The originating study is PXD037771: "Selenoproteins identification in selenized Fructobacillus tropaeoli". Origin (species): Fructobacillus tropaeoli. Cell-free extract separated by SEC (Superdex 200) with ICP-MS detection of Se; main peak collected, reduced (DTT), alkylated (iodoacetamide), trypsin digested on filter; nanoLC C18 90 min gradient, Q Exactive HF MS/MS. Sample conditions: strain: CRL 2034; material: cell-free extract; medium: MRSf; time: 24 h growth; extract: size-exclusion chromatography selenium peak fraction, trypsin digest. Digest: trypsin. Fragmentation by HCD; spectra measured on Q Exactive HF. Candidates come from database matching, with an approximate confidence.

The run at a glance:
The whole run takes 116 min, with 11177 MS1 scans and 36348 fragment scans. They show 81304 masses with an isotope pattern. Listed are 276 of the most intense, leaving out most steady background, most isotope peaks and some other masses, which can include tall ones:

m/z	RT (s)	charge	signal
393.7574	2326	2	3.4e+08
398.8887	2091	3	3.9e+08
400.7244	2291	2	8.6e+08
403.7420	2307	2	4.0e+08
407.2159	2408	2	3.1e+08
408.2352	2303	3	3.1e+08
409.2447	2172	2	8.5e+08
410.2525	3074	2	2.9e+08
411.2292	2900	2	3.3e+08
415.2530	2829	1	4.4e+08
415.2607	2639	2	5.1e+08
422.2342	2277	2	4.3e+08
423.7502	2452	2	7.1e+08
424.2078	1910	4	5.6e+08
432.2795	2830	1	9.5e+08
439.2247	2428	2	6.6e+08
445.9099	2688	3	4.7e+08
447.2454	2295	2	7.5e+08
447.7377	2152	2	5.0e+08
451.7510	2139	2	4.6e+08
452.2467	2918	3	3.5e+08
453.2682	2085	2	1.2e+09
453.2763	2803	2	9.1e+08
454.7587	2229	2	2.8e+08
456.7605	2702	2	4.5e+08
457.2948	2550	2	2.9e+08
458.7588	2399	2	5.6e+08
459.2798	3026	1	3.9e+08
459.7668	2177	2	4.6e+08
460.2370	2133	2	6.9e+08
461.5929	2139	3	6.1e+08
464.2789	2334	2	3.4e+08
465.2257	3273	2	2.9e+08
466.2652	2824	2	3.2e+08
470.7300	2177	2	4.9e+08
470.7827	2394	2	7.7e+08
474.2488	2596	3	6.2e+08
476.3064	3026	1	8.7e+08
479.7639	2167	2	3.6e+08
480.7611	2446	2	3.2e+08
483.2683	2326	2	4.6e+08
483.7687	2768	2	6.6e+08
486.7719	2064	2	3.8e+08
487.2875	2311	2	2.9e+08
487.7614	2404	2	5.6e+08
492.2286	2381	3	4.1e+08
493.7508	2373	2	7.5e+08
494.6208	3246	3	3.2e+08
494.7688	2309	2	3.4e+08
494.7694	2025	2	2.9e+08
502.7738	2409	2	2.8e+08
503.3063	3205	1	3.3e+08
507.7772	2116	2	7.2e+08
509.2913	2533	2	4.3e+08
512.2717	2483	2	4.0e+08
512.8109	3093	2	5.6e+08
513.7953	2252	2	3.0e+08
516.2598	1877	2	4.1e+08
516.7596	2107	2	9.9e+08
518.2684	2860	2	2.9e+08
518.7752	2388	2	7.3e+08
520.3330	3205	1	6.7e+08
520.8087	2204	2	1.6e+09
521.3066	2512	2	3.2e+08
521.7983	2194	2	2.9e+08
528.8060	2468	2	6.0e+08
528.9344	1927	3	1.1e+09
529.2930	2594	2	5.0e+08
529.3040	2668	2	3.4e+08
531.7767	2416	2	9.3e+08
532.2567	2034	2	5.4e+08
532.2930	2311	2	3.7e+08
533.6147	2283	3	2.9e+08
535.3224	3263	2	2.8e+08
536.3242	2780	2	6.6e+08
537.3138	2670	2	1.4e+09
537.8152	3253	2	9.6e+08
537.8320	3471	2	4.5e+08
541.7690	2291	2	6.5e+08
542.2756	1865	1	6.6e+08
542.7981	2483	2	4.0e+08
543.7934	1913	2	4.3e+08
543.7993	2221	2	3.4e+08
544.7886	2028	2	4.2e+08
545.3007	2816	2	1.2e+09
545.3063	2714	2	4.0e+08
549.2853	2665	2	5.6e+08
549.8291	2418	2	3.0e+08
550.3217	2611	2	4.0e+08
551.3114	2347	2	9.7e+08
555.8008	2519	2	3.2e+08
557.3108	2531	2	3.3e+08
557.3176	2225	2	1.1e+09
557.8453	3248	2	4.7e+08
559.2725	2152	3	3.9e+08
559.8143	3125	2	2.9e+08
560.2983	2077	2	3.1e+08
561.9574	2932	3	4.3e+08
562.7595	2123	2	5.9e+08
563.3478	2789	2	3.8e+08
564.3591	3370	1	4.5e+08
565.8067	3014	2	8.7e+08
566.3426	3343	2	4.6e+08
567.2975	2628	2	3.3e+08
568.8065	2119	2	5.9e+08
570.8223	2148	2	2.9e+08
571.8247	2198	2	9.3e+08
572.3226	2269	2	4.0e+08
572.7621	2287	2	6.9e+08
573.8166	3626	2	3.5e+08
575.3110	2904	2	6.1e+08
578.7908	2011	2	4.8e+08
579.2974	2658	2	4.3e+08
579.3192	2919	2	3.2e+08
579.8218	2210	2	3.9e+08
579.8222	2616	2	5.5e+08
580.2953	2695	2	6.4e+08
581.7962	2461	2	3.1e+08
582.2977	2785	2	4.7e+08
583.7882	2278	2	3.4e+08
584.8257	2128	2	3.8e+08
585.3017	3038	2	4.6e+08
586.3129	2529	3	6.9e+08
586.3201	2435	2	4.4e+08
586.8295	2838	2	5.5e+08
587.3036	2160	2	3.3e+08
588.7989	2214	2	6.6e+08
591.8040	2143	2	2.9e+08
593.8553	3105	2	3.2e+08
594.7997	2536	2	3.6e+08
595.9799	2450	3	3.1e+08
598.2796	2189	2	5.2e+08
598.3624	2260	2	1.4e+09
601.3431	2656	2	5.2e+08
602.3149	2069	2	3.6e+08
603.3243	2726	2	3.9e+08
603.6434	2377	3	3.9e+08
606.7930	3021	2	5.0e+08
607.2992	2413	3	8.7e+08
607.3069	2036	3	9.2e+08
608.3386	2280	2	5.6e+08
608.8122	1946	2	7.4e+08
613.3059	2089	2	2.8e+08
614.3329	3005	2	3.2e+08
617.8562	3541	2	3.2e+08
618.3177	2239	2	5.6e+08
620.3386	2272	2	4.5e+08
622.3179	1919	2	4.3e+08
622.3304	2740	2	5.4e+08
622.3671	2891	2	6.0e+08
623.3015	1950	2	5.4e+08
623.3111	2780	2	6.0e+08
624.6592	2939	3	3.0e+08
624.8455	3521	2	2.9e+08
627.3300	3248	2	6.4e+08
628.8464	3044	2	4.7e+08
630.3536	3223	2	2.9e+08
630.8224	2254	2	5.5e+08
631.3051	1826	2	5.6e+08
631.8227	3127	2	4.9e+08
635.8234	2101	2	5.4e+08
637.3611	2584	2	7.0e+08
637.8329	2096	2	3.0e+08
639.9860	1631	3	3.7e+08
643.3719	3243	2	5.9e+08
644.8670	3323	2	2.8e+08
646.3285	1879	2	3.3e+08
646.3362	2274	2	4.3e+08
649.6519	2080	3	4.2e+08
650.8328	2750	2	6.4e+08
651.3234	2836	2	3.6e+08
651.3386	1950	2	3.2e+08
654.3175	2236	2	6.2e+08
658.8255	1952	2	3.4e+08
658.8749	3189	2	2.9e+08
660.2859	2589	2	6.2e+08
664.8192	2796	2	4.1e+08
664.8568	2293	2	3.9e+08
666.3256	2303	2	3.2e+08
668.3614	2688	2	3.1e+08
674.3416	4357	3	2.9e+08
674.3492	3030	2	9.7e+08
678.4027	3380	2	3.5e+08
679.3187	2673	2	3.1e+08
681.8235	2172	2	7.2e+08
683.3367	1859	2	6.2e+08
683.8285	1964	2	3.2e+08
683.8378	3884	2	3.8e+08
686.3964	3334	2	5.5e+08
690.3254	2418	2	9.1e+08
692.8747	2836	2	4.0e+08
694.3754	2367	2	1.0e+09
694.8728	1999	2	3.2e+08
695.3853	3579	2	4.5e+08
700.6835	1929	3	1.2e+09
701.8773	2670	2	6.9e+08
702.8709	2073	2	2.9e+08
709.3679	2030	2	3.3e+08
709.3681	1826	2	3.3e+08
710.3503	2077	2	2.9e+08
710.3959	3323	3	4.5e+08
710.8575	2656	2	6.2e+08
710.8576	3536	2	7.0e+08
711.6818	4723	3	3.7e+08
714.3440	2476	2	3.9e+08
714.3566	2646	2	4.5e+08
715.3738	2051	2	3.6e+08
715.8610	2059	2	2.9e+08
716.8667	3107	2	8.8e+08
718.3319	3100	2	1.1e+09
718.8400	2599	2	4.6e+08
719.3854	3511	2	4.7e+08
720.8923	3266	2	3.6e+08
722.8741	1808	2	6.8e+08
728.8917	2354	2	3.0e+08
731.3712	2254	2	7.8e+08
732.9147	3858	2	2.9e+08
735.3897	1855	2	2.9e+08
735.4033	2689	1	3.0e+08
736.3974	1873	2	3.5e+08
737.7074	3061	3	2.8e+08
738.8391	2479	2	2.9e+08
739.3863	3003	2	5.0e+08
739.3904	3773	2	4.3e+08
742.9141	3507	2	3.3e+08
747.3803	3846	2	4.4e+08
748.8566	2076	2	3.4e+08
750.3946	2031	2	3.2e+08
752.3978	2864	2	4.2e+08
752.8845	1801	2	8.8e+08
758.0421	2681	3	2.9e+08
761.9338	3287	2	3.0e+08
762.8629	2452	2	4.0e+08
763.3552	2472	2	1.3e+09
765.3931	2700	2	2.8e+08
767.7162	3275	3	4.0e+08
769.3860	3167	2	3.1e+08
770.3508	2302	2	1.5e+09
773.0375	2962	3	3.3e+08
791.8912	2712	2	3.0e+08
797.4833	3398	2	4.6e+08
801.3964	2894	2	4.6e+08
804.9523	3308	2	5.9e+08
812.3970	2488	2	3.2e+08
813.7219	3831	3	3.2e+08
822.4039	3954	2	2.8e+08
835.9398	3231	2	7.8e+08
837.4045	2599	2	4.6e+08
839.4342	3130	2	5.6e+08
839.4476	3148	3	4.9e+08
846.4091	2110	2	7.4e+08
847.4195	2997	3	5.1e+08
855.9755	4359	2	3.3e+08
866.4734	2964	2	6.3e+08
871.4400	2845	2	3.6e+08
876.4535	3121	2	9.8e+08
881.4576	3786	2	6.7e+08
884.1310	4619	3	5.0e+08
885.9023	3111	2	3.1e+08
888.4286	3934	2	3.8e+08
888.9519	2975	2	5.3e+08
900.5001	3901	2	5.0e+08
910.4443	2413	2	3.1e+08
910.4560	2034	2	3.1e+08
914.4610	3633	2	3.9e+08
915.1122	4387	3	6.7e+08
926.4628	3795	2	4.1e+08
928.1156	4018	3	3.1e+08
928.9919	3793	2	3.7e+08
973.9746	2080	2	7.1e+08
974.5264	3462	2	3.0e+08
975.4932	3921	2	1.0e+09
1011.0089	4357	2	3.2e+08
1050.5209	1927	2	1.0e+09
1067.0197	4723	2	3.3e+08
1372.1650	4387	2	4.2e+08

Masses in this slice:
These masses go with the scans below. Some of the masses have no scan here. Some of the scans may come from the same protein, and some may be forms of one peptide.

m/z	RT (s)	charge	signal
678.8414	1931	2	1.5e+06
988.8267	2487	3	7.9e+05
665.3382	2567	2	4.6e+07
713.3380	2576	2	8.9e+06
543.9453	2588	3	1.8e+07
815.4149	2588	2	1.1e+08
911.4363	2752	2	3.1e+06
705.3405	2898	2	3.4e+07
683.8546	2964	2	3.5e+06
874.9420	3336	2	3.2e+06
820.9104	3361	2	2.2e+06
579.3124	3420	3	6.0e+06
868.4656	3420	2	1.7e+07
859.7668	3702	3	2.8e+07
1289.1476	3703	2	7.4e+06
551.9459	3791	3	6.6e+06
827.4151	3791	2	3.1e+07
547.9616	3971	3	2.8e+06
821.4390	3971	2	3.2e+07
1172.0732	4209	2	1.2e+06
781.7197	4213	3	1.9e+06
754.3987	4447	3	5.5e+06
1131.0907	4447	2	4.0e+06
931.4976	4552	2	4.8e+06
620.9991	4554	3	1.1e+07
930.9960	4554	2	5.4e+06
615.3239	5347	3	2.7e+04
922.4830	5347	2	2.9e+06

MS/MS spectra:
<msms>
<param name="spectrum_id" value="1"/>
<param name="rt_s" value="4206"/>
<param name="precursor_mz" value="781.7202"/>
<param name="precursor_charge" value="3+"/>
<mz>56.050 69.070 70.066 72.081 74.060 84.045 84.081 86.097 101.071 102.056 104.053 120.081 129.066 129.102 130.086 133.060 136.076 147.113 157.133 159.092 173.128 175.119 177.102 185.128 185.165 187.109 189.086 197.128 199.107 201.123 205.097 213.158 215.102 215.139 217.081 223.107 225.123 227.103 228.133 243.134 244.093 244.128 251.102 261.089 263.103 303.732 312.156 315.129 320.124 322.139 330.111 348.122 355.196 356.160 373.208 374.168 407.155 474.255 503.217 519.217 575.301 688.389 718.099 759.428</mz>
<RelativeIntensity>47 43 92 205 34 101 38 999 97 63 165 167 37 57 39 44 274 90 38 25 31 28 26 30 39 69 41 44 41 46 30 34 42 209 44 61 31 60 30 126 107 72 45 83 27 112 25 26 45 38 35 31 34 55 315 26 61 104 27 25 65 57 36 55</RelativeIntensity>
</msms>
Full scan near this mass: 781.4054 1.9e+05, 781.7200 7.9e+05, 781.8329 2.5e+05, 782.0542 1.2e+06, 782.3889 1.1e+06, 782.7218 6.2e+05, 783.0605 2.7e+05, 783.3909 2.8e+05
Peptide call: EIMESLGFDQAISYALTTPEK 0.90
Protein: Phenylalanine--tRNA ligase beta subunit (pheT, A0A3F3H4E8)
Interpreted peaks: 147.11: y1; 74.06: y1++; 373.21: y3; 187.11: y3++; 474.26: y4; 575.30: y5; 688.39: y6; 759.43: y7; 243.13: b2; 503.22: b4; 129.10: y1-H2O; 130.09: y1-NH3; 355.20: y3-H2O; 225.12: b2-H2O; 356.16: b3-H2O; 102.06: a1; 215.14: a2; 157.13: int(AI-CO); 173.13: int(SL-CO); 177.10: int(GF-CO); 185.13: int(AI); 189.09: int(ES-CO); 199.11: int(TP); 201.12: int(SL); 205.10: int(GF); 217.08: int(ES); 223.11: int(SY-CO); 227.10: int(PE); 244.09: int(DQ); 251.10: int(SY); 261.09: int(ME); 263.10: int(FD); 315.13: int(DQA); 320.12: int(GFD); 322.14: int(SYA); 330.11: int(MES-H2O); 348.12: int(MES); 70.07: imm. P; 84.05: imm. E-H2O; 84.08: imm. K-NH3; 86.10: imm. L/I; 101.07: imm. Q; 104.05: imm. M; 120.08: imm. F; 136.08: imm. Y

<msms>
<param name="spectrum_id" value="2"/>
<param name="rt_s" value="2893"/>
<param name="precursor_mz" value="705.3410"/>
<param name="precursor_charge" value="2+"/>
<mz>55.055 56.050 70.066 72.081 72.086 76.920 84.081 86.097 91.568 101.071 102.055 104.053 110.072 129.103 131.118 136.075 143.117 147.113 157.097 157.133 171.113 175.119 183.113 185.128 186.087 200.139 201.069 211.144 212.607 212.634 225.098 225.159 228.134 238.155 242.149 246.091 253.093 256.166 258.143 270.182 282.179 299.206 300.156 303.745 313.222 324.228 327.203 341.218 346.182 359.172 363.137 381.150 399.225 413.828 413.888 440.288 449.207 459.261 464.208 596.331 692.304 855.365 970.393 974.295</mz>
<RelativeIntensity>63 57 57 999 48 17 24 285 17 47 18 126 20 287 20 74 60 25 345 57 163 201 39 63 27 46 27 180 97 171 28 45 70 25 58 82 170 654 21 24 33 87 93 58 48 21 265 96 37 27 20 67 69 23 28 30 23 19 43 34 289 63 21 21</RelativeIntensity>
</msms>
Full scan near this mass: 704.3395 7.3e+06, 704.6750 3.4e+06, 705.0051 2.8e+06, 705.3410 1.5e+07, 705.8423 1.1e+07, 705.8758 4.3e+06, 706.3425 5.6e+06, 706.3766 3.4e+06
Peptide call: GVVALDYPMSSDR 0.99
Protein: Phenylalanine--tRNA ligase beta subunit (pheT, A0A3F3H4E8)
Interpreted peaks: 175.12: y1; 464.21: y4; 692.30: y6; 855.37: y7; 970.39: y8; 157.10: b2; 256.17: b3; 327.20: b4; 440.29: b5; 238.16: b3-H2O; 129.10: a2; 299.21: a4; 143.12: int(VA-CO); 157.13: int(AL-CO); 171.11: int(VA); 185.13: int(AL); 270.18: int(VVA); 300.16: int(ALD); 399.23: int(VALD); 70.07: imm. P; 72.08: imm. V; 86.10: imm. L/I; 104.05: imm. M; 136.08: imm. Y

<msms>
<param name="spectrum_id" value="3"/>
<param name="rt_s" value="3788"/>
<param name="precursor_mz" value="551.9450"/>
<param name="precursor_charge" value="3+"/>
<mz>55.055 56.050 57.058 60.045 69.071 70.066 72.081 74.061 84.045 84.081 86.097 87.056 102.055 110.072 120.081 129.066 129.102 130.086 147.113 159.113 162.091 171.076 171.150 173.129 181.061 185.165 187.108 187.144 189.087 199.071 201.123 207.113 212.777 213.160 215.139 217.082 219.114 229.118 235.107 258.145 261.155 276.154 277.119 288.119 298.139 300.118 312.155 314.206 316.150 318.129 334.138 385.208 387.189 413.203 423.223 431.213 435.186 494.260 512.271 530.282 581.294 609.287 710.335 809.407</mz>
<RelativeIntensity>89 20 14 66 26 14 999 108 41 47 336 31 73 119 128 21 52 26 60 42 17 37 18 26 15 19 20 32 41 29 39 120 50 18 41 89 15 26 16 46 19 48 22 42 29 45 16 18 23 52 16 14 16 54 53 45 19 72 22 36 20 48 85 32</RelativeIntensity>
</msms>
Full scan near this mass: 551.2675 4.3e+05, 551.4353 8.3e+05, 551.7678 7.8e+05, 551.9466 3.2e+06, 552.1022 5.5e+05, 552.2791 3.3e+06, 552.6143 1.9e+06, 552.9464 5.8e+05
Peptide call: TDTLVESVVTDAFEK 0.99
Protein: Phenylalanine--tRNA ligase beta subunit (pheT, A0A3F3H4E8)
Interpreted peaks: 147.11: y1; 74.06: y1++; 276.15: y2; 423.22: y3; 494.26: y4; 609.29: y5; 710.34: y6; 809.41: y7; 217.08: b2; 318.13: b3; 431.21: b4; 530.28: b5; 129.10: y1-H2O; 130.09: y1-NH3; 258.15: y2-H2O; 199.07: b2-H2O; 300.12: b3-H2O; 413.20: b4-H2O; 512.27: b5-H2O; 189.09: a2; 159.11: int(SV-CO); 173.13: int(VT-CO); 185.17: int(LV-CO); 187.11: int(SV); 187.14: int(TL-CO); 201.12: int(VT); 213.16: int(LV); 215.14: int(TL); 219.11: int(AF); 229.12: int(VE); 277.12: int(FE); 288.12: int(TDA); 298.14: int(VES-H2O); 314.21: int(TLV); 316.15: int(VES); 334.14: int(DAF); 387.19: int(VTDA); 435.19: int(TDAF); 60.05: imm. S; 72.08: imm. V; 84.05: imm. E-H2O; 84.08: imm. K-NH3; 86.10: imm. L/I; 102.06: imm. E; 120.08: imm. F

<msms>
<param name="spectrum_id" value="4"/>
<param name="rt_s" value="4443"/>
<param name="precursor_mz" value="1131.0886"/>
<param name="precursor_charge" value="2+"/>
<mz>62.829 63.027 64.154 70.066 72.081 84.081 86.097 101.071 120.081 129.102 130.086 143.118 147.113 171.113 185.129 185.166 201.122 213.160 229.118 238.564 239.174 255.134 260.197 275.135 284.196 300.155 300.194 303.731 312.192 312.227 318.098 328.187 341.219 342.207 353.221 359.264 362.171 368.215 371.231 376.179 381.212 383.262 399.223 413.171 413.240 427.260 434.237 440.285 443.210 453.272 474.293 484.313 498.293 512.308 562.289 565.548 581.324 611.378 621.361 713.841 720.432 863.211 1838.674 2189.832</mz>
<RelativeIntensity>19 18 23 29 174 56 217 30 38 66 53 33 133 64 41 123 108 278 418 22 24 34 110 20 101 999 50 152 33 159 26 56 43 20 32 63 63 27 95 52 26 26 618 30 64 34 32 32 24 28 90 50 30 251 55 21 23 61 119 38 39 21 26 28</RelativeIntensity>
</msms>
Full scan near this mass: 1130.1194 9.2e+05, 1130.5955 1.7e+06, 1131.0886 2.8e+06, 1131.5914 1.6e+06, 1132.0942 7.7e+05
Peptide call: DLAVLVDDSIDQQQVFDVIK selected as M+1 0.95
Protein: Phenylalanine--tRNA ligase beta subunit (pheT, A0A3F3H4E8)
Interpreted peaks: 147.11: y1; 260.20: y2; 359.26: y3; 474.29: y4; 621.36: y5; 720.43: y6; 229.12: b2; 300.16: b3; 399.22: b4; 512.31: b5; 611.38: b6; 129.10: y1-H2O; 130.09: y1-NH3; 381.21: b4-H2O; 201.12: a2; 371.23: a4; 484.31: a5; 143.12: int(AV-CO); 171.11: int(AV); 185.13: int(LA); 185.17: int(VL-CO); 213.16: int(VL); 284.20: int(LAV); 312.23: int(VLV); 328.19: int(LVD); 362.17: int(VFD); 383.26: int(AVLV); 72.08: imm. V; 84.08: imm. K-NH3; 86.10: imm. L/I; 101.07: imm. Q; 120.08: imm. F

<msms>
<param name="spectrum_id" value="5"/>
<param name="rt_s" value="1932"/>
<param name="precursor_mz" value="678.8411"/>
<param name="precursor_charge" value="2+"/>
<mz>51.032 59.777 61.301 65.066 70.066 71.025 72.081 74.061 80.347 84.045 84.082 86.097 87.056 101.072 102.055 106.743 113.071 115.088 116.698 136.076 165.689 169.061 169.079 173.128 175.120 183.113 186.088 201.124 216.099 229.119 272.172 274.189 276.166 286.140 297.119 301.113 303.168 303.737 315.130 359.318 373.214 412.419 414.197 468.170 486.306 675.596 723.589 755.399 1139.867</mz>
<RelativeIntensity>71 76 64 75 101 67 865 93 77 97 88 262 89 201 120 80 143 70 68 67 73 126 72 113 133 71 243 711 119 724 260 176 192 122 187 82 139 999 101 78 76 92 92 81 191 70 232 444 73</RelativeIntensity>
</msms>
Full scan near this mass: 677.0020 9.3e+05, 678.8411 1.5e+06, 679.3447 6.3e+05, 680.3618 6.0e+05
Peptide call: VEGQSTPGDLTPR 0.99
Protein: Phenylalanine--tRNA ligase beta subunit (pheT, A0A3F3H4E8)
Interpreted peaks: 175.12: y1; 272.17: y2; 373.21: y3; 486.31: y4; 755.40: y7; 229.12: b2; 286.14: b3; 414.20: b4; 201.12: a2; 186.09: int(GQ); 216.10: int(QS); 297.12: int(EGQ-H2O); 315.13: int(EGQ); 70.07: imm. P; 72.08: imm. V; 74.06: imm. T; 84.05: imm. E-H2O; 86.10: imm. L/I; 101.07: imm. Q; 102.06: imm. E

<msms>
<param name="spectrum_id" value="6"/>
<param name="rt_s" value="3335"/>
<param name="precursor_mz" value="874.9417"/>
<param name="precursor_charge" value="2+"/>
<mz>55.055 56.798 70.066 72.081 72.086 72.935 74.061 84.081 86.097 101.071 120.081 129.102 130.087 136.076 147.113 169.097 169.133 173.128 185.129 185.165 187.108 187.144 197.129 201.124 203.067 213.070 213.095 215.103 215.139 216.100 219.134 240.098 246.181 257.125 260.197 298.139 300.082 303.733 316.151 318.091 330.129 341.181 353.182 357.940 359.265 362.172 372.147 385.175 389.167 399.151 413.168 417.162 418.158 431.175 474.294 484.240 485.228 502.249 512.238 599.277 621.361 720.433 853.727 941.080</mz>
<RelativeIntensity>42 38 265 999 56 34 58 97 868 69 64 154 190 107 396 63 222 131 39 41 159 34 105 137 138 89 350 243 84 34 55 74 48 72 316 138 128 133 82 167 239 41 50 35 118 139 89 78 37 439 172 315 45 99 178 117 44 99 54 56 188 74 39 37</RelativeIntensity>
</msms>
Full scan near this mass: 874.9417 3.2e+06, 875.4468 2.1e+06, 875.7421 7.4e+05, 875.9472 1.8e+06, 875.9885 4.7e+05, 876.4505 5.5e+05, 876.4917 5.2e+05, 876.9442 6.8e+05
Peptide call: VDDSIDQQQVFDVIK 0.99
Protein: Phenylalanine--tRNA ligase beta subunit (pheT, A0A3F3H4E8)
Interpreted peaks: 147.11: y1; 260.20: y2; 359.27: y3; 474.29: y4; 621.36: y5; 720.43: y6; 215.10: b2; 330.13: b3; 417.16: b4; 129.10: y1-H2O; 130.09: y1-NH3; 399.15: b4-H2O; 512.24: b5-H2O; 187.11: a2; 389.17: a4; 173.13: int(SI-CO); 201.12: int(SI); 203.07: int(DS); 257.13: int(QQ); 298.14: int(DSI-H2O); 300.08: int(DDS-H2O); 316.15: int(DSI); 318.09: int(DDS); 362.17: int(VFD); 431.18: int(DDSI); 72.08: imm. V; 84.08: imm. K-NH3; 86.10: imm. L/I; 101.07: imm. Q; 120.08: imm. F

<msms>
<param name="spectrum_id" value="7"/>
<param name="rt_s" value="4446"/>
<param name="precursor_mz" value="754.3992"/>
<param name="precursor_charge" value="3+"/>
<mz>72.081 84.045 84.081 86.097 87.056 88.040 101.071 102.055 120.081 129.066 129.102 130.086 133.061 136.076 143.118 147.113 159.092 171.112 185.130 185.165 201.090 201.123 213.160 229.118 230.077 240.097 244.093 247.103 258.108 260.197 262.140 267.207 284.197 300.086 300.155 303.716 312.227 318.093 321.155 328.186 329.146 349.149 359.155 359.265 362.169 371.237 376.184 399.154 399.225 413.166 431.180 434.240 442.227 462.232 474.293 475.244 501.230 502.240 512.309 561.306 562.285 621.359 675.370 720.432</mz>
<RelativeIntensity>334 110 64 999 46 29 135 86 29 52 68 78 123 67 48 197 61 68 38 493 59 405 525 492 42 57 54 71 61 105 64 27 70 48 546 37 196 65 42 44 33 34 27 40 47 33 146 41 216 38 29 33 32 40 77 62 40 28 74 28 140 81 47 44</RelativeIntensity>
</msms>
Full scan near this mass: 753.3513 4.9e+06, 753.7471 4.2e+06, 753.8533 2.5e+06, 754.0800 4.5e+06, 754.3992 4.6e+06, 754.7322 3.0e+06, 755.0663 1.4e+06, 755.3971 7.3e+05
Peptide call: DLAVLVDDSIDQQQVFDVIK selected as M+1 0.98
Protein: Phenylalanine--tRNA ligase beta subunit (pheT, A0A3F3H4E8)
Interpreted peaks: 147.11: y1; 260.20: y2; 359.27: y3; 474.29: y4; 621.36: y5; 720.43: y6; 229.12: b2; 300.16: b3; 399.23: b4; 512.31: b5; 129.10: y1-H2O; 130.09: y1-NH3; 88.04: a1; 201.12: a2; 143.12: int(AV-CO); 171.11: int(AV); 185.13: int(LA); 185.17: int(VL-CO); 213.16: int(VL); 244.09: int(DQ); 284.20: int(LAV); 312.23: int(VLV); 318.09: int(DDS); 328.19: int(LVD); 362.17: int(VFD); 431.18: int(DDSI); 72.08: imm. V; 84.05: imm. Q-NH3; 84.08: imm. K-NH3; 86.10: imm. L/I; 101.07: imm. Q; 120.08: imm. F

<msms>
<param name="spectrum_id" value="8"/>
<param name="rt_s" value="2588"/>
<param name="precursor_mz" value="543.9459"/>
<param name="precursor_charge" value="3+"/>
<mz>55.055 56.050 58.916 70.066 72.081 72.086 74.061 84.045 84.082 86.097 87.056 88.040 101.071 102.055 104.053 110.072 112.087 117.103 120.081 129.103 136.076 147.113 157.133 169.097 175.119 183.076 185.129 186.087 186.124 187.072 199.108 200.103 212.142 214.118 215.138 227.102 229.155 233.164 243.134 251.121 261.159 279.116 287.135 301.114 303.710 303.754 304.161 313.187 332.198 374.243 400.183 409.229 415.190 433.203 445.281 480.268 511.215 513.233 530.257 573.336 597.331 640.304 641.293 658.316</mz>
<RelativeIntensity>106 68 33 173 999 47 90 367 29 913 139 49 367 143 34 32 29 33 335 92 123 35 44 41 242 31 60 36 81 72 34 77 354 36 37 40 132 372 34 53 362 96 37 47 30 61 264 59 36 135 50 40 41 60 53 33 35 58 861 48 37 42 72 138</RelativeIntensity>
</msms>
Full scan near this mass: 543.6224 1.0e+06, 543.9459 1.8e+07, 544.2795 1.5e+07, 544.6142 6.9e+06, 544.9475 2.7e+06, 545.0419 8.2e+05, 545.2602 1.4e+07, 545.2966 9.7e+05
Peptide call: IFLAQGENVQPEER 0.99
Protein: Phenylalanine--tRNA ligase beta subunit (pheT, A0A3F3H4E8)
Interpreted peaks: 175.12: y1; 304.16: y2; 433.20: y3; 530.26: y4; 658.32: y5; 261.16: b2; 374.24: b3; 445.28: b4; 573.34: b5; 287.14: y2-NH3; 415.19: y3-H2O; 513.23: y4-NH3; 640.30: y5-H2O; 641.29: y5-NH3; 233.16: a2; 157.13: int(LA-CO); 185.13: int(LA); 186.09: int(QG); 186.12: int(NV-CO); 187.07: int(GE); 199.11: int(PE-CO); 200.10: int(AQ); 214.12: int(NV); 227.10: int(PE); 301.11: int(GEN); 313.19: int(LAQ); 332.20: int(FLA); 400.18: int(GENV); 70.07: imm. P; 72.08: imm. V; 84.05: imm. E-H2O; 86.10: imm. L/I; 87.06: imm. N; 101.07: imm. Q; 102.06: imm. E; 112.09: imm. R-NH3; 120.08: imm. F

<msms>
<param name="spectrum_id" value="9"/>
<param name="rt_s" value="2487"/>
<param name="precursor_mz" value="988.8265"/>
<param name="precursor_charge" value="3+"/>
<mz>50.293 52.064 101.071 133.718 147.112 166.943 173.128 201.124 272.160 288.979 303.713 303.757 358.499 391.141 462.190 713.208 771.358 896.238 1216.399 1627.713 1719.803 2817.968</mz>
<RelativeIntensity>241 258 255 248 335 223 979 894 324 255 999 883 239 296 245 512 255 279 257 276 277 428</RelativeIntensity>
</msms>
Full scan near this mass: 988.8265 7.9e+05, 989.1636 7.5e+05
Peptide call: SLAYQLTYQDKTDTLVESVVTDAFEK 0.40; or something unlisted 0.60
Protein: Phenylalanine--tRNA ligase beta subunit (pheT, A0A3F3H4E8), if the peptide is right
Interpreted peaks: 147.11: y1; 201.12: b2; 272.16: b3; 173.13: a2; 101.07: imm. Q

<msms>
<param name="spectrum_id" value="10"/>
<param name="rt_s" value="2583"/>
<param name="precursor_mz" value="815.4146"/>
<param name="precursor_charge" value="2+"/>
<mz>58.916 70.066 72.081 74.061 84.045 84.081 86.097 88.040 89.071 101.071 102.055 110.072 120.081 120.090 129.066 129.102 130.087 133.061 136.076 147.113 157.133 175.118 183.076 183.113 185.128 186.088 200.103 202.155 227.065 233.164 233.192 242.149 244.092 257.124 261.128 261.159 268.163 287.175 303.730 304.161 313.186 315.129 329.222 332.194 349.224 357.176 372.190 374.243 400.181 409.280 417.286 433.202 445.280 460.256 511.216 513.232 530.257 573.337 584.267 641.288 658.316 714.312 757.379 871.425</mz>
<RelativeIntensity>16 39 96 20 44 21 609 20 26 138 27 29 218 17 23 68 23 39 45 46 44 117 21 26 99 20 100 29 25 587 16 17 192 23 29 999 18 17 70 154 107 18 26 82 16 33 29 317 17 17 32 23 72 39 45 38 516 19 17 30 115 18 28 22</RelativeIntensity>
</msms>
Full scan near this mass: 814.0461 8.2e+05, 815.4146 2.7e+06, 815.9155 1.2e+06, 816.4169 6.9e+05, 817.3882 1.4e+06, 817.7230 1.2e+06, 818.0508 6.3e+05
Same neutral mass as scan 8, in a different charge state and at about the same time. Recurring here: that scan's b3, b4, b5, y1, y2, y3, y4 and y5.
Peptide call: IFLAQGENVQPEER 0.99
Protein: Phenylalanine--tRNA ligase beta subunit (pheT, A0A3F3H4E8)
Interpreted peaks: 175.12: y1; 304.16: y2; 433.20: y3; 530.26: y4; 658.32: y5; 757.38: y6; 871.43: y7; 261.16: b2; 374.24: b3; 445.28: b4; 573.34: b5; 513.23: y4-NH3; 641.29: y5-NH3; 584.27: y10-H2O++; 233.16: a2; 417.29: a4; 157.13: int(LA-CO); 185.13: int(LA); 186.09: int(QG); 200.10: int(AQ); 244.09: int(EN); 257.12: int(AQG); 313.19: int(LAQ); 315.13: int(QGE); 332.19: int(FLA); 400.18: int(GENV); 460.26: int(FLAQ); 70.07: imm. P; 72.08: imm. V; 84.05: imm. E-H2O; 86.10: imm. L/I; 101.07: imm. Q; 102.06: imm. E; 120.08: imm. F

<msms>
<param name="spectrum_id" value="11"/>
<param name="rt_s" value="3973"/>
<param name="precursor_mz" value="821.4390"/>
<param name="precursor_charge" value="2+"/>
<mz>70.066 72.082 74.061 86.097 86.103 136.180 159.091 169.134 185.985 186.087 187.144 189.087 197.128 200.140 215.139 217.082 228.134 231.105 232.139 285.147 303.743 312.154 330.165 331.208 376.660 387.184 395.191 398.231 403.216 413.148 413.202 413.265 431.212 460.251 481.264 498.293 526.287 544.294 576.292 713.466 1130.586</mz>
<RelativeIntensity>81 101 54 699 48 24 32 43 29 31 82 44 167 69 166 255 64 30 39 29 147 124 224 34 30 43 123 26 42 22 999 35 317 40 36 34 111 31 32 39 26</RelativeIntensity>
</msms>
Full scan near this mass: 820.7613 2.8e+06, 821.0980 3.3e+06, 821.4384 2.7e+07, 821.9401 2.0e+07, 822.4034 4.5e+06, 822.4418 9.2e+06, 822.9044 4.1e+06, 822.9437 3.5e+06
Peptide call: TDLTIPADLIEEVGR 0.99
Protein: Phenylalanine--tRNA ligase beta subunit (pheT, A0A3F3H4E8)
Interpreted peaks: 232.14: y2; 331.21: y3; 460.25: y4; 217.08: b2; 330.17: b3; 431.21: b4; 544.29: b5; 312.15: b3-H2O; 413.20: b4-H2O; 526.29: b5-H2O; 74.06: a1; 189.09: a2; 403.22: a4; 187.14: int(LT-CO); 197.13: int(LT-H2O); 215.14: int(LT); 70.07: imm. P; 72.08: imm. V; 86.10: imm. L/I

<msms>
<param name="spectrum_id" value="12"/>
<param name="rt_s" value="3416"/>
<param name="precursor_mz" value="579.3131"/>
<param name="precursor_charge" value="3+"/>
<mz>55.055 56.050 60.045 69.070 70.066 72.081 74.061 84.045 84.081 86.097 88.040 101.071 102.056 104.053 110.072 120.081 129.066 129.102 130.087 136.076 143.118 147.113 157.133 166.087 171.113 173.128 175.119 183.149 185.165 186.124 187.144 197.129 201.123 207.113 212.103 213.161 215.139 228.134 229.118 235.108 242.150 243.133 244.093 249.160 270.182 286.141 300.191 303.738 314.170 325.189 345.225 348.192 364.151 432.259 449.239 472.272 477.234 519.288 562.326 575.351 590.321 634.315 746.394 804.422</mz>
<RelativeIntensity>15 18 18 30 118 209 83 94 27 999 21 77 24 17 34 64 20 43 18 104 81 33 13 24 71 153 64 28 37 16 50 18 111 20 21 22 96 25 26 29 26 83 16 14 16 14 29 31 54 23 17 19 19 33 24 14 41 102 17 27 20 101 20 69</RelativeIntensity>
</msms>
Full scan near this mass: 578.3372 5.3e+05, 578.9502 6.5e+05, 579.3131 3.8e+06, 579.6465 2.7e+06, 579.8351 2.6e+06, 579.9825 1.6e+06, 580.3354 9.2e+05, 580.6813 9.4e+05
Peptide call: LEAYLQTIGLDSSAVR 0.99
Protein: Phenylalanine--tRNA ligase beta subunit (pheT, A0A3F3H4E8)
Interpreted peaks: 175.12: y1; 345.23: y3; 432.26: y4; 519.29: y5; 634.32: y6; 804.42: y8; 243.13: b2; 314.17: b3; 477.23: b4; 590.32: b5; 215.14: a2; 449.24: a4; 562.33: a5; 143.12: int(IG-CO); 171.11: int(IG); 201.12: int(LD-CO); 207.11: int(AY-CO); 229.12: int(LD); 235.11: int(AY); 242.15: int(LQ); 286.14: int(GLD); 348.19: int(AYL); 364.15: int(EAY); 60.05: imm. S; 72.08: imm. V; 74.06: imm. T; 84.05: imm. E-H2O; 86.10: imm. L/I; 88.04: imm. D; 101.07: imm. Q; 102.06: imm. E; 136.08: imm. Y

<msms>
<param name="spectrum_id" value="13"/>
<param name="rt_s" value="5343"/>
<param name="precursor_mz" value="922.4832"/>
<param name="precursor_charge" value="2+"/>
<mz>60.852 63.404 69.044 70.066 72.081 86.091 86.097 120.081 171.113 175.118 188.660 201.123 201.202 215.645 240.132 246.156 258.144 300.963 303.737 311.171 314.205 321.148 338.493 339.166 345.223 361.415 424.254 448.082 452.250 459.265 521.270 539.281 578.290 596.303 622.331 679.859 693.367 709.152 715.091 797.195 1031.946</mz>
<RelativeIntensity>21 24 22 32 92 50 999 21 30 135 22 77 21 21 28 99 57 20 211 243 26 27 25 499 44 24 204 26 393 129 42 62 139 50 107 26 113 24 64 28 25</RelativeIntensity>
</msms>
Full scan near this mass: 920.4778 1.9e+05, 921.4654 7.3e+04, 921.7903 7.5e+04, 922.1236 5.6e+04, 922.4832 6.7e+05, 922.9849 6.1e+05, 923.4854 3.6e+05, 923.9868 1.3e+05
Peptide call: [Gln->pyro-Glu]-QNLLSGLLDDVAYNVAR 0.99
Protein: Phenylalanine--tRNA ligase beta subunit (pheT, A0A3F3H4E8)
Interpreted peaks: 175.12: y1; 246.16: y2; 345.22: y3; 459.27: y4; 622.33: y5; 693.37: y6; 339.17: b3; 452.25: b4; 539.28: b5; 596.30: b6; 521.27: b5-H2O; 578.29: b6-H2O; 311.17: a3; 424.25: a4; 171.11: int(GL); 201.12: int(LS); 240.13: int(LSG-H2O); 258.14: int(LSG); 314.21: int(LLS); 72.08: imm. V; 86.10: imm. L/I

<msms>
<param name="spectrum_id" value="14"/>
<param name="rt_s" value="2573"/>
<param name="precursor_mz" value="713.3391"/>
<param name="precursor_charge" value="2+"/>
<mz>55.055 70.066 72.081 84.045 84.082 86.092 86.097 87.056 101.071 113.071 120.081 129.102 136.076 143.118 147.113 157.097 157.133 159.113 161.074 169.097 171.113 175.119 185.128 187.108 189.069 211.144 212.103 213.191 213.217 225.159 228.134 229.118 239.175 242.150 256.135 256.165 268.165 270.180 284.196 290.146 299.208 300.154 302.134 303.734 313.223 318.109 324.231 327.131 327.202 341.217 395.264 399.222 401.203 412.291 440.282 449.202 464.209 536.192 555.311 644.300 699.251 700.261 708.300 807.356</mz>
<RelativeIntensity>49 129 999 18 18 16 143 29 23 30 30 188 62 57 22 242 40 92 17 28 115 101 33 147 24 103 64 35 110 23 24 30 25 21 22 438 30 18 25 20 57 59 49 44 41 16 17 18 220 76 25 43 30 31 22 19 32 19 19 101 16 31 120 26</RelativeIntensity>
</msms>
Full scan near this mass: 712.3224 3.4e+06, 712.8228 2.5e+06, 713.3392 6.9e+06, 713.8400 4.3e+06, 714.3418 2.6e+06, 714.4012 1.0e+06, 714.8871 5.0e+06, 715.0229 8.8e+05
Against scan 2, this peptide measures about 16.00 Da heavier. Shared peaks include that scan's b2, b3, b4, b5, y1 and y4. Moved by the same mass: scan 2's y6 to 708.30.
Peptide call: GVVALDYPM[Oxidation]SSDR 0.99
Protein: Phenylalanine--tRNA ligase beta subunit (pheT, A0A3F3H4E8)
Interpreted peaks: 175.12: y1; 290.15: y2; 464.21: y4; 708.30: y6; 157.10: b2; 256.17: b3; 327.20: b4; 440.28: b5; 555.31: b6; 644.30: y6-CH4SO; 129.10: a2; 299.21: a4; 412.29: a5; 143.12: int(VA-CO); 157.13: int(AL-CO); 171.11: int(VA); 185.13: int(AL); 229.12: int(LD); 270.18: int(VVA); 284.20: int(VAL); 300.15: int(ALD); 399.22: int(VALD); 70.07: imm. P; 72.08: imm. V; 86.10: imm. L/I; 136.08: imm. Y

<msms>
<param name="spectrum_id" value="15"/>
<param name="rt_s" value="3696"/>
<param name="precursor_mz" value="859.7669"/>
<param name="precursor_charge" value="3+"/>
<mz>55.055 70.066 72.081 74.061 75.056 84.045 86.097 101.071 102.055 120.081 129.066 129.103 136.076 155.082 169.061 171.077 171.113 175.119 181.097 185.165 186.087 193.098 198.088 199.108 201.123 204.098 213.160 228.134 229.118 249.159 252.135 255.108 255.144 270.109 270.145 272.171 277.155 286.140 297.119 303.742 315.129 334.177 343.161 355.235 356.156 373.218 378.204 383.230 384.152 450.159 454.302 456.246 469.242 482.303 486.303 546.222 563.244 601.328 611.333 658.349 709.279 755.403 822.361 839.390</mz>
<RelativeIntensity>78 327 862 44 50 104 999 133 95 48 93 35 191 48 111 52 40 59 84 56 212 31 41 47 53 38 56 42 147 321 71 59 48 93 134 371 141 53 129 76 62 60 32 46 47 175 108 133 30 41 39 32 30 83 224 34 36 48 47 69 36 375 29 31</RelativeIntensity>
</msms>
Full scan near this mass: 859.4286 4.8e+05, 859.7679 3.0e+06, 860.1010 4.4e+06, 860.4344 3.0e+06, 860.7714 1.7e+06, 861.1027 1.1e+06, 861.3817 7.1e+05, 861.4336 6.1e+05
Compared with scan 5, the neutral mass is about 1220.61 Da heavier. Recurring here: that scan's y1, y2, y3, y4 and y7.
Peptide call: LYGYDNLPTALVEGQSTPGDLTPR 0.90
Protein: Phenylalanine--tRNA ligase beta subunit (pheT, A0A3F3H4E8)
Interpreted peaks: 175.12: y1; 272.17: y2; 373.22: y3; 486.30: y4; 601.33: y5; 658.35: y6; 755.40: y7; 378.20: y7++; 277.16: b2; 334.18: b3; 839.39: b7; 255.14: y2-NH3; 709.28: b6-NH3; 822.36: b7-NH3; 249.16: a2; 155.08: int(PG); 171.11: int(PT-CO); 181.10: int(PT-H2O); 185.17: int(LV-CO); 186.09: int(GQ); 199.11: int(PT); 201.12: int(VE-CO); 213.16: int(LV); 228.13: int(NL); 229.12: int(VE); 252.14: int(PTA-H2O); 270.11: int(PGD); 270.15: int(PTA); 286.14: int(VEG); 297.12: int(EGQ-H2O); 315.13: int(EGQ); 343.16: int(DNL); 383.23: int(LPTA); 384.15: int(YGY); 450.16: int(GYDN); 70.07: imm. P; 72.08: imm. V; 74.06: imm. T; 84.05: imm. E-H2O; 86.10: imm. L/I; 101.07: imm. Q; 102.06: imm. E; 136.08: imm. Y

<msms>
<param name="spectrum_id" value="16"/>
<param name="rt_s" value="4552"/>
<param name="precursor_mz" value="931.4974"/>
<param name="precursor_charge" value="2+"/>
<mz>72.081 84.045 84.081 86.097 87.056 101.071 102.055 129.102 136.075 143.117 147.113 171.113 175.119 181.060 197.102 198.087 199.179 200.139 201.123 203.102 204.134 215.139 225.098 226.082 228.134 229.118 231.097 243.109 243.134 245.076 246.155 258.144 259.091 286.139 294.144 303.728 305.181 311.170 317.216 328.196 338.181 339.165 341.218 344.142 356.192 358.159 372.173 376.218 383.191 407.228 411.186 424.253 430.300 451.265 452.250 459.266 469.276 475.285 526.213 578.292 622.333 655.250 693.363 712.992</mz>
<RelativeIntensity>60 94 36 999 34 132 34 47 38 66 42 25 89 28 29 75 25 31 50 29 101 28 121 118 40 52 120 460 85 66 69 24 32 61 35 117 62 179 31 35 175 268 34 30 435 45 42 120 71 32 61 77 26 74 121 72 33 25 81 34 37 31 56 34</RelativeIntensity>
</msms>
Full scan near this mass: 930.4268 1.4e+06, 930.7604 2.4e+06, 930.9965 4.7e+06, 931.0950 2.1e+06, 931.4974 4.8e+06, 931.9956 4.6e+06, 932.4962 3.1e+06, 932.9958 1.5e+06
Peptide call: QNLLSGLLDDVAYNVAR selected as M+1 0.99
Protein: Phenylalanine--tRNA ligase beta subunit (pheT, A0A3F3H4E8)
Interpreted peaks: 175.12: y1; 246.16: y2; 459.27: y4; 622.33: y5; 693.36: y6; 243.11: b2; 356.19: b3; 469.28: b4; 225.10: b2-H2O; 226.08: b2-NH3; 338.18: b3-H2O; 339.17: b3-NH3; 451.27: b4-H2O; 452.25: b4-NH3; 101.07: a1; 328.20: a3; 143.12: int(GL-CO); 171.11: int(GL); 200.14: int(NL-CO); 201.12: int(LS); 228.13: int(NL); 229.12: int(LD); 258.14: int(LSG); 286.14: int(DVA); 341.22: int(NLL); 344.14: int(LDD); 72.08: imm. V; 84.05: imm. Q-NH3; 86.10: imm. L/I; 87.06: imm. N; 136.08: imm. Y

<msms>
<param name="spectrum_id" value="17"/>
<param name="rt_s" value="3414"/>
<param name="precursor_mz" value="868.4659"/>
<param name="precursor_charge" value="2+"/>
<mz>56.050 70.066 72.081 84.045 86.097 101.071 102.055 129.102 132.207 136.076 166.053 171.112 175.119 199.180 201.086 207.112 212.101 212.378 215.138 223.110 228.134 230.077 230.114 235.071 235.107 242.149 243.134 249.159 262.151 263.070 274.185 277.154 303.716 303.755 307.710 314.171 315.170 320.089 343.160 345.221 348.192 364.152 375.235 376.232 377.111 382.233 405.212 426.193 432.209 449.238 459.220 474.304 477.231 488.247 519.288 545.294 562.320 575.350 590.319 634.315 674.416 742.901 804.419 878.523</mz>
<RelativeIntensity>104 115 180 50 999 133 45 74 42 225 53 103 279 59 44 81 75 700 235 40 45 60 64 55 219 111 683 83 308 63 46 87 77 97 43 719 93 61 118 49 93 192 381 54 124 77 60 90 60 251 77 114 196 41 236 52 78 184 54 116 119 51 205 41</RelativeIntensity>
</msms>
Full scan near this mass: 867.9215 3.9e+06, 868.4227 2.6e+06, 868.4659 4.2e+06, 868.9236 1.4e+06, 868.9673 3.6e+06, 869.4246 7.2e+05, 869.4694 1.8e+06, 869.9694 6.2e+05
The same neutral mass as scan 12, at another charge and at about the same time. Shared peaks include that scan's b3, b4, b5, y1, y3, y5, y6 and y8.
Peptide call: LEAYLQTIGLDSSAVR 0.99
Protein: Phenylalanine--tRNA ligase beta subunit (pheT, A0A3F3H4E8)
Interpreted peaks: 175.12: y1; 274.19: y2; 345.22: y3; 519.29: y5; 634.32: y6; 804.42: y8; 243.13: b2; 314.17: b3; 477.23: b4; 590.32: b5; 459.22: b4-H2O; 215.14: a2; 449.24: a4; 562.32: a5; 201.09: int(EA); 207.11: int(AY-CO); 212.10: int(QT-H2O); 230.11: int(QT); 235.11: int(AY); 242.15: int(LQ); 249.16: int(YL-CO); 277.15: int(YL); 348.19: int(AYL); 364.15: int(EAY); 405.21: int(YLQ); 72.08: imm. V; 84.05: imm. E-H2O; 86.10: imm. L/I; 101.07: imm. Q; 102.06: imm. E; 136.08: imm. Y
Looks chimeric with: LGGDM[Oxidation]SFSSYVTVISR [z=2] - 171.11: b2; 228.13: b3; 262.15: y2; 343.16: b4; 375.24: y3; 474.30: y4; 575.35: y5; 674.42: y6

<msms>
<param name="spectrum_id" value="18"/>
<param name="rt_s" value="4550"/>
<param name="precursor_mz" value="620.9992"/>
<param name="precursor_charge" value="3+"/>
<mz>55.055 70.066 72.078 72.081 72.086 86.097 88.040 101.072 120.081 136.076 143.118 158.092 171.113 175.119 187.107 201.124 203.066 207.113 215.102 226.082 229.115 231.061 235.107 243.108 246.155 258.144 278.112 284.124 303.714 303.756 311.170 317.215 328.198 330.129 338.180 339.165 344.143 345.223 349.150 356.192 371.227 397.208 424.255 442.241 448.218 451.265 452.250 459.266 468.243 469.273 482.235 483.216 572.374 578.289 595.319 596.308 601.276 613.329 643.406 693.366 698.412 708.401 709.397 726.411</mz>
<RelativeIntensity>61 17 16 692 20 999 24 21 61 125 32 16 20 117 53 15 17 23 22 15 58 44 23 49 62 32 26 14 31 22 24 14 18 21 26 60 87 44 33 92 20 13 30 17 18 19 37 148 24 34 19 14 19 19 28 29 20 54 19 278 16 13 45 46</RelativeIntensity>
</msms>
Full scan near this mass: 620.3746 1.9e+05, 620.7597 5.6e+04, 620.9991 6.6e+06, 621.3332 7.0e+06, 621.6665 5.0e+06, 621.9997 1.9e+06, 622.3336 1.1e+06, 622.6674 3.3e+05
Relative to scan 13, the neutral mass is about 17.02 Da heavier. Recurring here: that scan's y1, y2, y3, y4 and y6. Moved by the same mass: scan 13's b3 to 356.19, b4 to 469.27, b6 to 613.33.
Peptide call: QNLLSGLLDDVAYNVAR 0.99
Protein: Phenylalanine--tRNA ligase beta subunit (pheT, A0A3F3H4E8)
Interpreted peaks: 175.12: y1; 246.16: y2; 345.22: y3; 459.27: y4; 693.37: y6; 243.11: b2; 356.19: b3; 469.27: b4; 613.33: b6; 726.41: b7; 158.09: y1-NH3; 442.24: y4-NH3; 226.08: b2-NH3; 338.18: b3-H2O; 339.17: b3-NH3; 451.27: b4-H2O; 452.25: b4-NH3; 595.32: b6-H2O; 596.31: b6-NH3; 708.40: b7-H2O; 101.07: a1; 328.20: a3; 143.12: int(GL-CO); 171.11: int(GL); 187.11: int(DV-CO); 201.12: int(LS); 203.07: int(DD-CO); 207.11: int(AY-CO); 215.10: int(DV); 231.06: int(DD); 235.11: int(AY); 258.14: int(LSG); 278.11: int(YN); 330.13: int(DDV); 344.14: int(LDD); 349.15: int(AYN); 371.23: int(LLSG); 448.22: int(VAYN); 72.08: imm. V; 86.10: imm. L/I; 88.04: imm. D; 136.08: imm. Y

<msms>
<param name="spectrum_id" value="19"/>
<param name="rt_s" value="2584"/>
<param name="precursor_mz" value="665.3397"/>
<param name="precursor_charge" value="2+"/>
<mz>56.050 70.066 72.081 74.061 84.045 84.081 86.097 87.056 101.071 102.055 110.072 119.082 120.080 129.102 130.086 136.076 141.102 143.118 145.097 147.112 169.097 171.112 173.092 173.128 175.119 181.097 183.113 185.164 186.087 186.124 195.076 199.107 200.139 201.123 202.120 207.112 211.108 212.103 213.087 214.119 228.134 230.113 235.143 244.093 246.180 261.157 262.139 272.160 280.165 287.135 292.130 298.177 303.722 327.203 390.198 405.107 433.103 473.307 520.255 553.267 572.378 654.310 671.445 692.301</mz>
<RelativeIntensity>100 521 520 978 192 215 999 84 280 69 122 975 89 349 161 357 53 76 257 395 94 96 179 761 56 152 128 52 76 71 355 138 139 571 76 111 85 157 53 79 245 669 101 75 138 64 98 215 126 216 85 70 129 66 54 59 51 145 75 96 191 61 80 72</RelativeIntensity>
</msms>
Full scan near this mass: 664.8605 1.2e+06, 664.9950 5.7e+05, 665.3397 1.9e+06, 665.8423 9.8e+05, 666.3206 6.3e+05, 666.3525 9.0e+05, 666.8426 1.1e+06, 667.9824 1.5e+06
Peptide call: SLAYQLTYQDK 0.99
Protein: Phenylalanine--tRNA ligase beta subunit (pheT, A0A3F3H4E8)
Interpreted peaks: 147.11: y1; 262.14: y2; 390.20: y3; 553.27: y4; 654.31: y5; 201.12: b2; 272.16: b3; 129.10: y1-H2O; 130.09: y1-NH3; 183.11: b2-H2O; 173.13: a2; 74.06: imm. T; 84.05: imm. Q-NH3; 84.08: imm. K-NH3; 86.10: imm. L/I; 101.07: imm. Q; 136.08: imm. Y

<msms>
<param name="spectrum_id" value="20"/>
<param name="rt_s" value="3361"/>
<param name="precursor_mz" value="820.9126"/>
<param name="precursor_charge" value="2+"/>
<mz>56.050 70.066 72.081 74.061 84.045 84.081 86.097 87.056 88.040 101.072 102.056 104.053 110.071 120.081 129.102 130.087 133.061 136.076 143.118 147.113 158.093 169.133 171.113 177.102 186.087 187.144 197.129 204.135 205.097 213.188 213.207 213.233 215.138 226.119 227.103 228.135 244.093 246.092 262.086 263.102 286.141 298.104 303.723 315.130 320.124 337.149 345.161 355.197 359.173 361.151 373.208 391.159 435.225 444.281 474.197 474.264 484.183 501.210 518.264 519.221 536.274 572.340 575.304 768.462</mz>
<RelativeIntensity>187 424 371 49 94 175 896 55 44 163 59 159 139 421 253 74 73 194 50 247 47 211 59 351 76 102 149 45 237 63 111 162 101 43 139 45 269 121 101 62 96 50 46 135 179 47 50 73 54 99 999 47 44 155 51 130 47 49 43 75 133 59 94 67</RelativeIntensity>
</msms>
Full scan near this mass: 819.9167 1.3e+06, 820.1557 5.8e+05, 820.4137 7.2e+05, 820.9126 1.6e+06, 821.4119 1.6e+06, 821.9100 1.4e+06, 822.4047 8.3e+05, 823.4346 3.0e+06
Against scan 1, this peptide measures about 702.33 Da lighter. Recurring here: that scan's y1, y3 and y5.
Peptide call: GFDQAISYALTTPEK 0.98
Protein: Phenylalanine--tRNA ligase beta subunit (pheT, A0A3F3H4E8)
Interpreted peaks: 147.11: y1; 373.21: y3; 575.30: y5; 205.10: b2; 320.12: b3; 519.22: b5; 129.10: y1-H2O; 130.09: y1-NH3; 355.20: y3-H2O; 501.21: b5-H2O; 177.10: a2; 187.14: int(LT-CO); 197.13: int(LT-H2O); 215.14: int(LT); 227.10: int(PE); 244.09: int(DQ); 263.10: int(FD); 315.13: int(DQA); 391.16: int(FDQ); 435.23: int(AISY); 70.07: imm. P; 74.06: imm. T; 84.05: imm. E-H2O; 84.08: imm. K-NH3; 86.10: imm. L/I; 88.04: imm. D; 101.07: imm. Q; 102.06: imm. E; 120.08: imm. F; 136.08: imm. Y

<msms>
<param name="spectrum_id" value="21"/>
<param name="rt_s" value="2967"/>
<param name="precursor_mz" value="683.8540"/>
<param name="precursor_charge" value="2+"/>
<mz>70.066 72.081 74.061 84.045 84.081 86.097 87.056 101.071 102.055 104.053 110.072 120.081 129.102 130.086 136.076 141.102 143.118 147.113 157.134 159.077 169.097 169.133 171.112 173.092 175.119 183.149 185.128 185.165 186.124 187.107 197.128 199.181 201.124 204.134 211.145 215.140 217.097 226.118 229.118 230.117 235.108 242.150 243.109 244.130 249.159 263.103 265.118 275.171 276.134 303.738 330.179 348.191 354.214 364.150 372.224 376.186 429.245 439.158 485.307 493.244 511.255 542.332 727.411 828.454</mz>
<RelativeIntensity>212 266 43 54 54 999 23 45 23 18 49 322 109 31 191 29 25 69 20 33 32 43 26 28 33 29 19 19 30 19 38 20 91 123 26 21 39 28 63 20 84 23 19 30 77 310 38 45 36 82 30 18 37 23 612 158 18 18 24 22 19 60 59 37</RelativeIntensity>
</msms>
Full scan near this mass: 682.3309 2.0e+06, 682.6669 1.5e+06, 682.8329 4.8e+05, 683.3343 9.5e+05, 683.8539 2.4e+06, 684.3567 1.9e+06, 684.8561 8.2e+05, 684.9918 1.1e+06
Peptide call: FDLYTGQGLPAGK 0.99
Protein: Phenylalanine--tRNA ligase beta subunit (pheT, A0A3F3H4E8)
Interpreted peaks: 147.11: y1; 204.13: y2; 275.17: y3; 372.22: y4; 485.31: y5; 542.33: y6; 727.41: y8; 828.45: y9; 263.10: b2; 376.19: b3; 129.10: y1-H2O; 130.09: y1-NH3; 186.12: y2-H2O; 187.11: y2-NH3; 354.21: y4-H2O; 235.11: a2; 348.19: a3; 141.10: int(PA-CO); 143.12: int(GL-CO); 159.08: int(TG); 169.10: int(PA); 171.11: int(GL); 183.15: int(LP-CO); 201.12: int(DL-CO); 211.15: int(LP); 226.12: int(PAG); 229.12: int(DL); 243.11: int(GQG); 265.12: int(YT); 70.07: imm. P; 74.06: imm. T; 84.05: imm. Q-NH3; 84.08: imm. K-NH3; 86.10: imm. L/I; 101.07: imm. Q; 120.08: imm. F; 136.08: imm. Y

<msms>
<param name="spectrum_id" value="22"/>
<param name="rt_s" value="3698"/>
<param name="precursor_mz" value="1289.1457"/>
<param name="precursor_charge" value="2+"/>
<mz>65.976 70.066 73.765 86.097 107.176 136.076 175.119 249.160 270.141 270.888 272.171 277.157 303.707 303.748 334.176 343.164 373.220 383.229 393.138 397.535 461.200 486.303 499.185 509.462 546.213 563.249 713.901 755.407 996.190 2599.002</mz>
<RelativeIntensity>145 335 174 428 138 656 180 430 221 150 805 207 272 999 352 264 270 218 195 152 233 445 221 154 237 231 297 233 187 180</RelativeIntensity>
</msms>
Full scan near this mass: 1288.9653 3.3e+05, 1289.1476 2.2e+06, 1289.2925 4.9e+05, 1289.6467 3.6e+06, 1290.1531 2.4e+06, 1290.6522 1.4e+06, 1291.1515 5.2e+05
Same neutral mass as scan 15, in a different charge state and at about the same time. Recurring here: that scan's b2, b3, y1, y2, y3, y4 and y7.
Peptide call: LYGYDNLPTALVEGQSTPGDLTPR 0.90
Protein: Phenylalanine--tRNA ligase beta subunit (pheT, A0A3F3H4E8)
Interpreted peaks: 175.12: y1; 272.17: y2; 373.22: y3; 486.30: y4; 755.41: y7; 277.16: b2; 334.18: b3; 249.16: a2; 343.16: int(DNL); 383.23: int(LPTA); 393.14: int(YDN); 499.19: int(YGYD); 70.07: imm. P; 86.10: imm. L/I; 136.08: imm. Y

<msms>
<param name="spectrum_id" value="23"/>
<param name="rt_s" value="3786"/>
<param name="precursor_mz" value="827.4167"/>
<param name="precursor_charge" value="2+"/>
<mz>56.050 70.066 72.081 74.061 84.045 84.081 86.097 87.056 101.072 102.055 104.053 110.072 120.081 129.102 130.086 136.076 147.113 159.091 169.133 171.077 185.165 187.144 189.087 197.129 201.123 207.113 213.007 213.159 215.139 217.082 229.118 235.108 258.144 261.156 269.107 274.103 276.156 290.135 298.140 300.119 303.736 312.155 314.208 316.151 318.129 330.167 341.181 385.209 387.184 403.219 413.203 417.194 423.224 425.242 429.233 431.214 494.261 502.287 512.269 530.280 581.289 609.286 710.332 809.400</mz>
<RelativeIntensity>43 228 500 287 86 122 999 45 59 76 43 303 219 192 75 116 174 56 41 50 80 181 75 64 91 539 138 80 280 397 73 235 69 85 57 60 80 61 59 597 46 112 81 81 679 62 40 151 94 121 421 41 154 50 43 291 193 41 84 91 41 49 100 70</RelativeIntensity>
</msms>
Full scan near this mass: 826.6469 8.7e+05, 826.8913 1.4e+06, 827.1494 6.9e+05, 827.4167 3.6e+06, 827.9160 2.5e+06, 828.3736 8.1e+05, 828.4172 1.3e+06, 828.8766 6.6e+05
Same neutral mass as scan 3, in a different charge state and at about the same time. Shared peaks include scan 3's b5, y1, y2, y3, y4, y5, y6 and y7.
Peptide call: TDTLVESVVTDAFEK 0.99
Protein: Phenylalanine--tRNA ligase beta subunit (pheT, A0A3F3H4E8)
Interpreted peaks: 147.11: y1; 276.16: y2; 423.22: y3; 494.26: y4; 609.29: y5; 710.33: y6; 809.40: y7; 217.08: b2; 318.13: b3; 431.21: b4; 530.28: b5; 129.10: y1-H2O; 130.09: y1-NH3; 258.14: y2-H2O; 300.12: b3-H2O; 413.20: b4-H2O; 512.27: b5-H2O; 74.06: a1; 189.09: a2; 290.14: a3; 403.22: a4; 502.29: a5; 185.17: int(LV-CO); 187.14: int(TL-CO); 197.13: int(TL-H2O); 201.12: int(VT); 213.16: int(LV); 215.14: int(TL); 229.12: int(VE); 298.14: int(VES-H2O); 312.16: int(DTL-H2O); 314.21: int(TLV); 316.15: int(VES); 330.17: int(DTL); 387.18: int(VTDA); 429.23: int(DTLV); 72.08: imm. V; 84.05: imm. E-H2O; 84.08: imm. K-NH3; 86.10: imm. L/I; 102.06: imm. E; 120.08: imm. F

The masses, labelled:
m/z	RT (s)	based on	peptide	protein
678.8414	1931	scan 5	VEGQSTPGDLTPR	pheT
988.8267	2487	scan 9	SLAYQLTYQDKTDTLVESVVTDAFEK (only a guess)	pheT, if the peptide is right
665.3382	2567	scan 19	SLAYQLTYQDK	pheT
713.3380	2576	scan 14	GVVALDYPM[Oxidation]SSDR	pheT
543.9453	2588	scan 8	IFLAQGENVQPEER	pheT
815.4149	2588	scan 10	IFLAQGENVQPEER	pheT
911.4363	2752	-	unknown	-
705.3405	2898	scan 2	GVVALDYPMSSDR	pheT
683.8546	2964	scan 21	FDLYTGQGLPAGK	pheT
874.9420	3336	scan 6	VDDSIDQQQVFDVIK	pheT
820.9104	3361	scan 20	GFDQAISYALTTPEK	pheT
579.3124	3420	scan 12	LEAYLQTIGLDSSAVR	pheT
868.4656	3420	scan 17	LEAYLQTIGLDSSAVR	pheT
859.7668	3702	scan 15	LYGYDNLPTALVEGQSTPGDLTPR	pheT
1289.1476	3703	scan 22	LYGYDNLPTALVEGQSTPGDLTPR	pheT
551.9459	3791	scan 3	TDTLVESVVTDAFEK	pheT
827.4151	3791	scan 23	TDTLVESVVTDAFEK	pheT
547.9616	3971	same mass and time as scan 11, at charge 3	TDLTIPADLIEEVGR	pheT
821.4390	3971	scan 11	TDLTIPADLIEEVGR	pheT
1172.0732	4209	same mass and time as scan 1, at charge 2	EIMESLGFDQAISYALTTPEK	pheT
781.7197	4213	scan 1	EIMESLGFDQAISYALTTPEK	pheT
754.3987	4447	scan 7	DLAVLVDDSIDQQQVFDVIK selected as M+1	pheT
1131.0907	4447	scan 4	DLAVLVDDSIDQQQVFDVIK selected as M+1	pheT
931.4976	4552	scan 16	QNLLSGLLDDVAYNVAR selected as M+1	pheT
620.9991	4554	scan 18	QNLLSGLLDDVAYNVAR	pheT
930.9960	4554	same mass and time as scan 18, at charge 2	QNLLSGLLDDVAYNVAR	pheT
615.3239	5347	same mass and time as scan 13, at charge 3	[Gln->pyro-Glu]-QNLLSGLLDDVAYNVAR	pheT
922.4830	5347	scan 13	[Gln->pyro-Glu]-QNLLSGLLDDVAYNVAR	pheT

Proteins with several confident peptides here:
- Scans 1, 2, 3, 4, 5, 6, 7, 8, 10, 11, 12, 13, 14, 15, 16, 17, 18, 19, 20, 21, 22 and 23: 14 peptides of Phenylalanine--tRNA ligase beta subunit (pheT, A0A3F3H4E8). These scans cover residues 471-509, 518-538, 549-561, 566-582, 595-608, 642-657, 733-752, 765-777 and 779-804 of its 818 residues. Scan 9 may belong here too.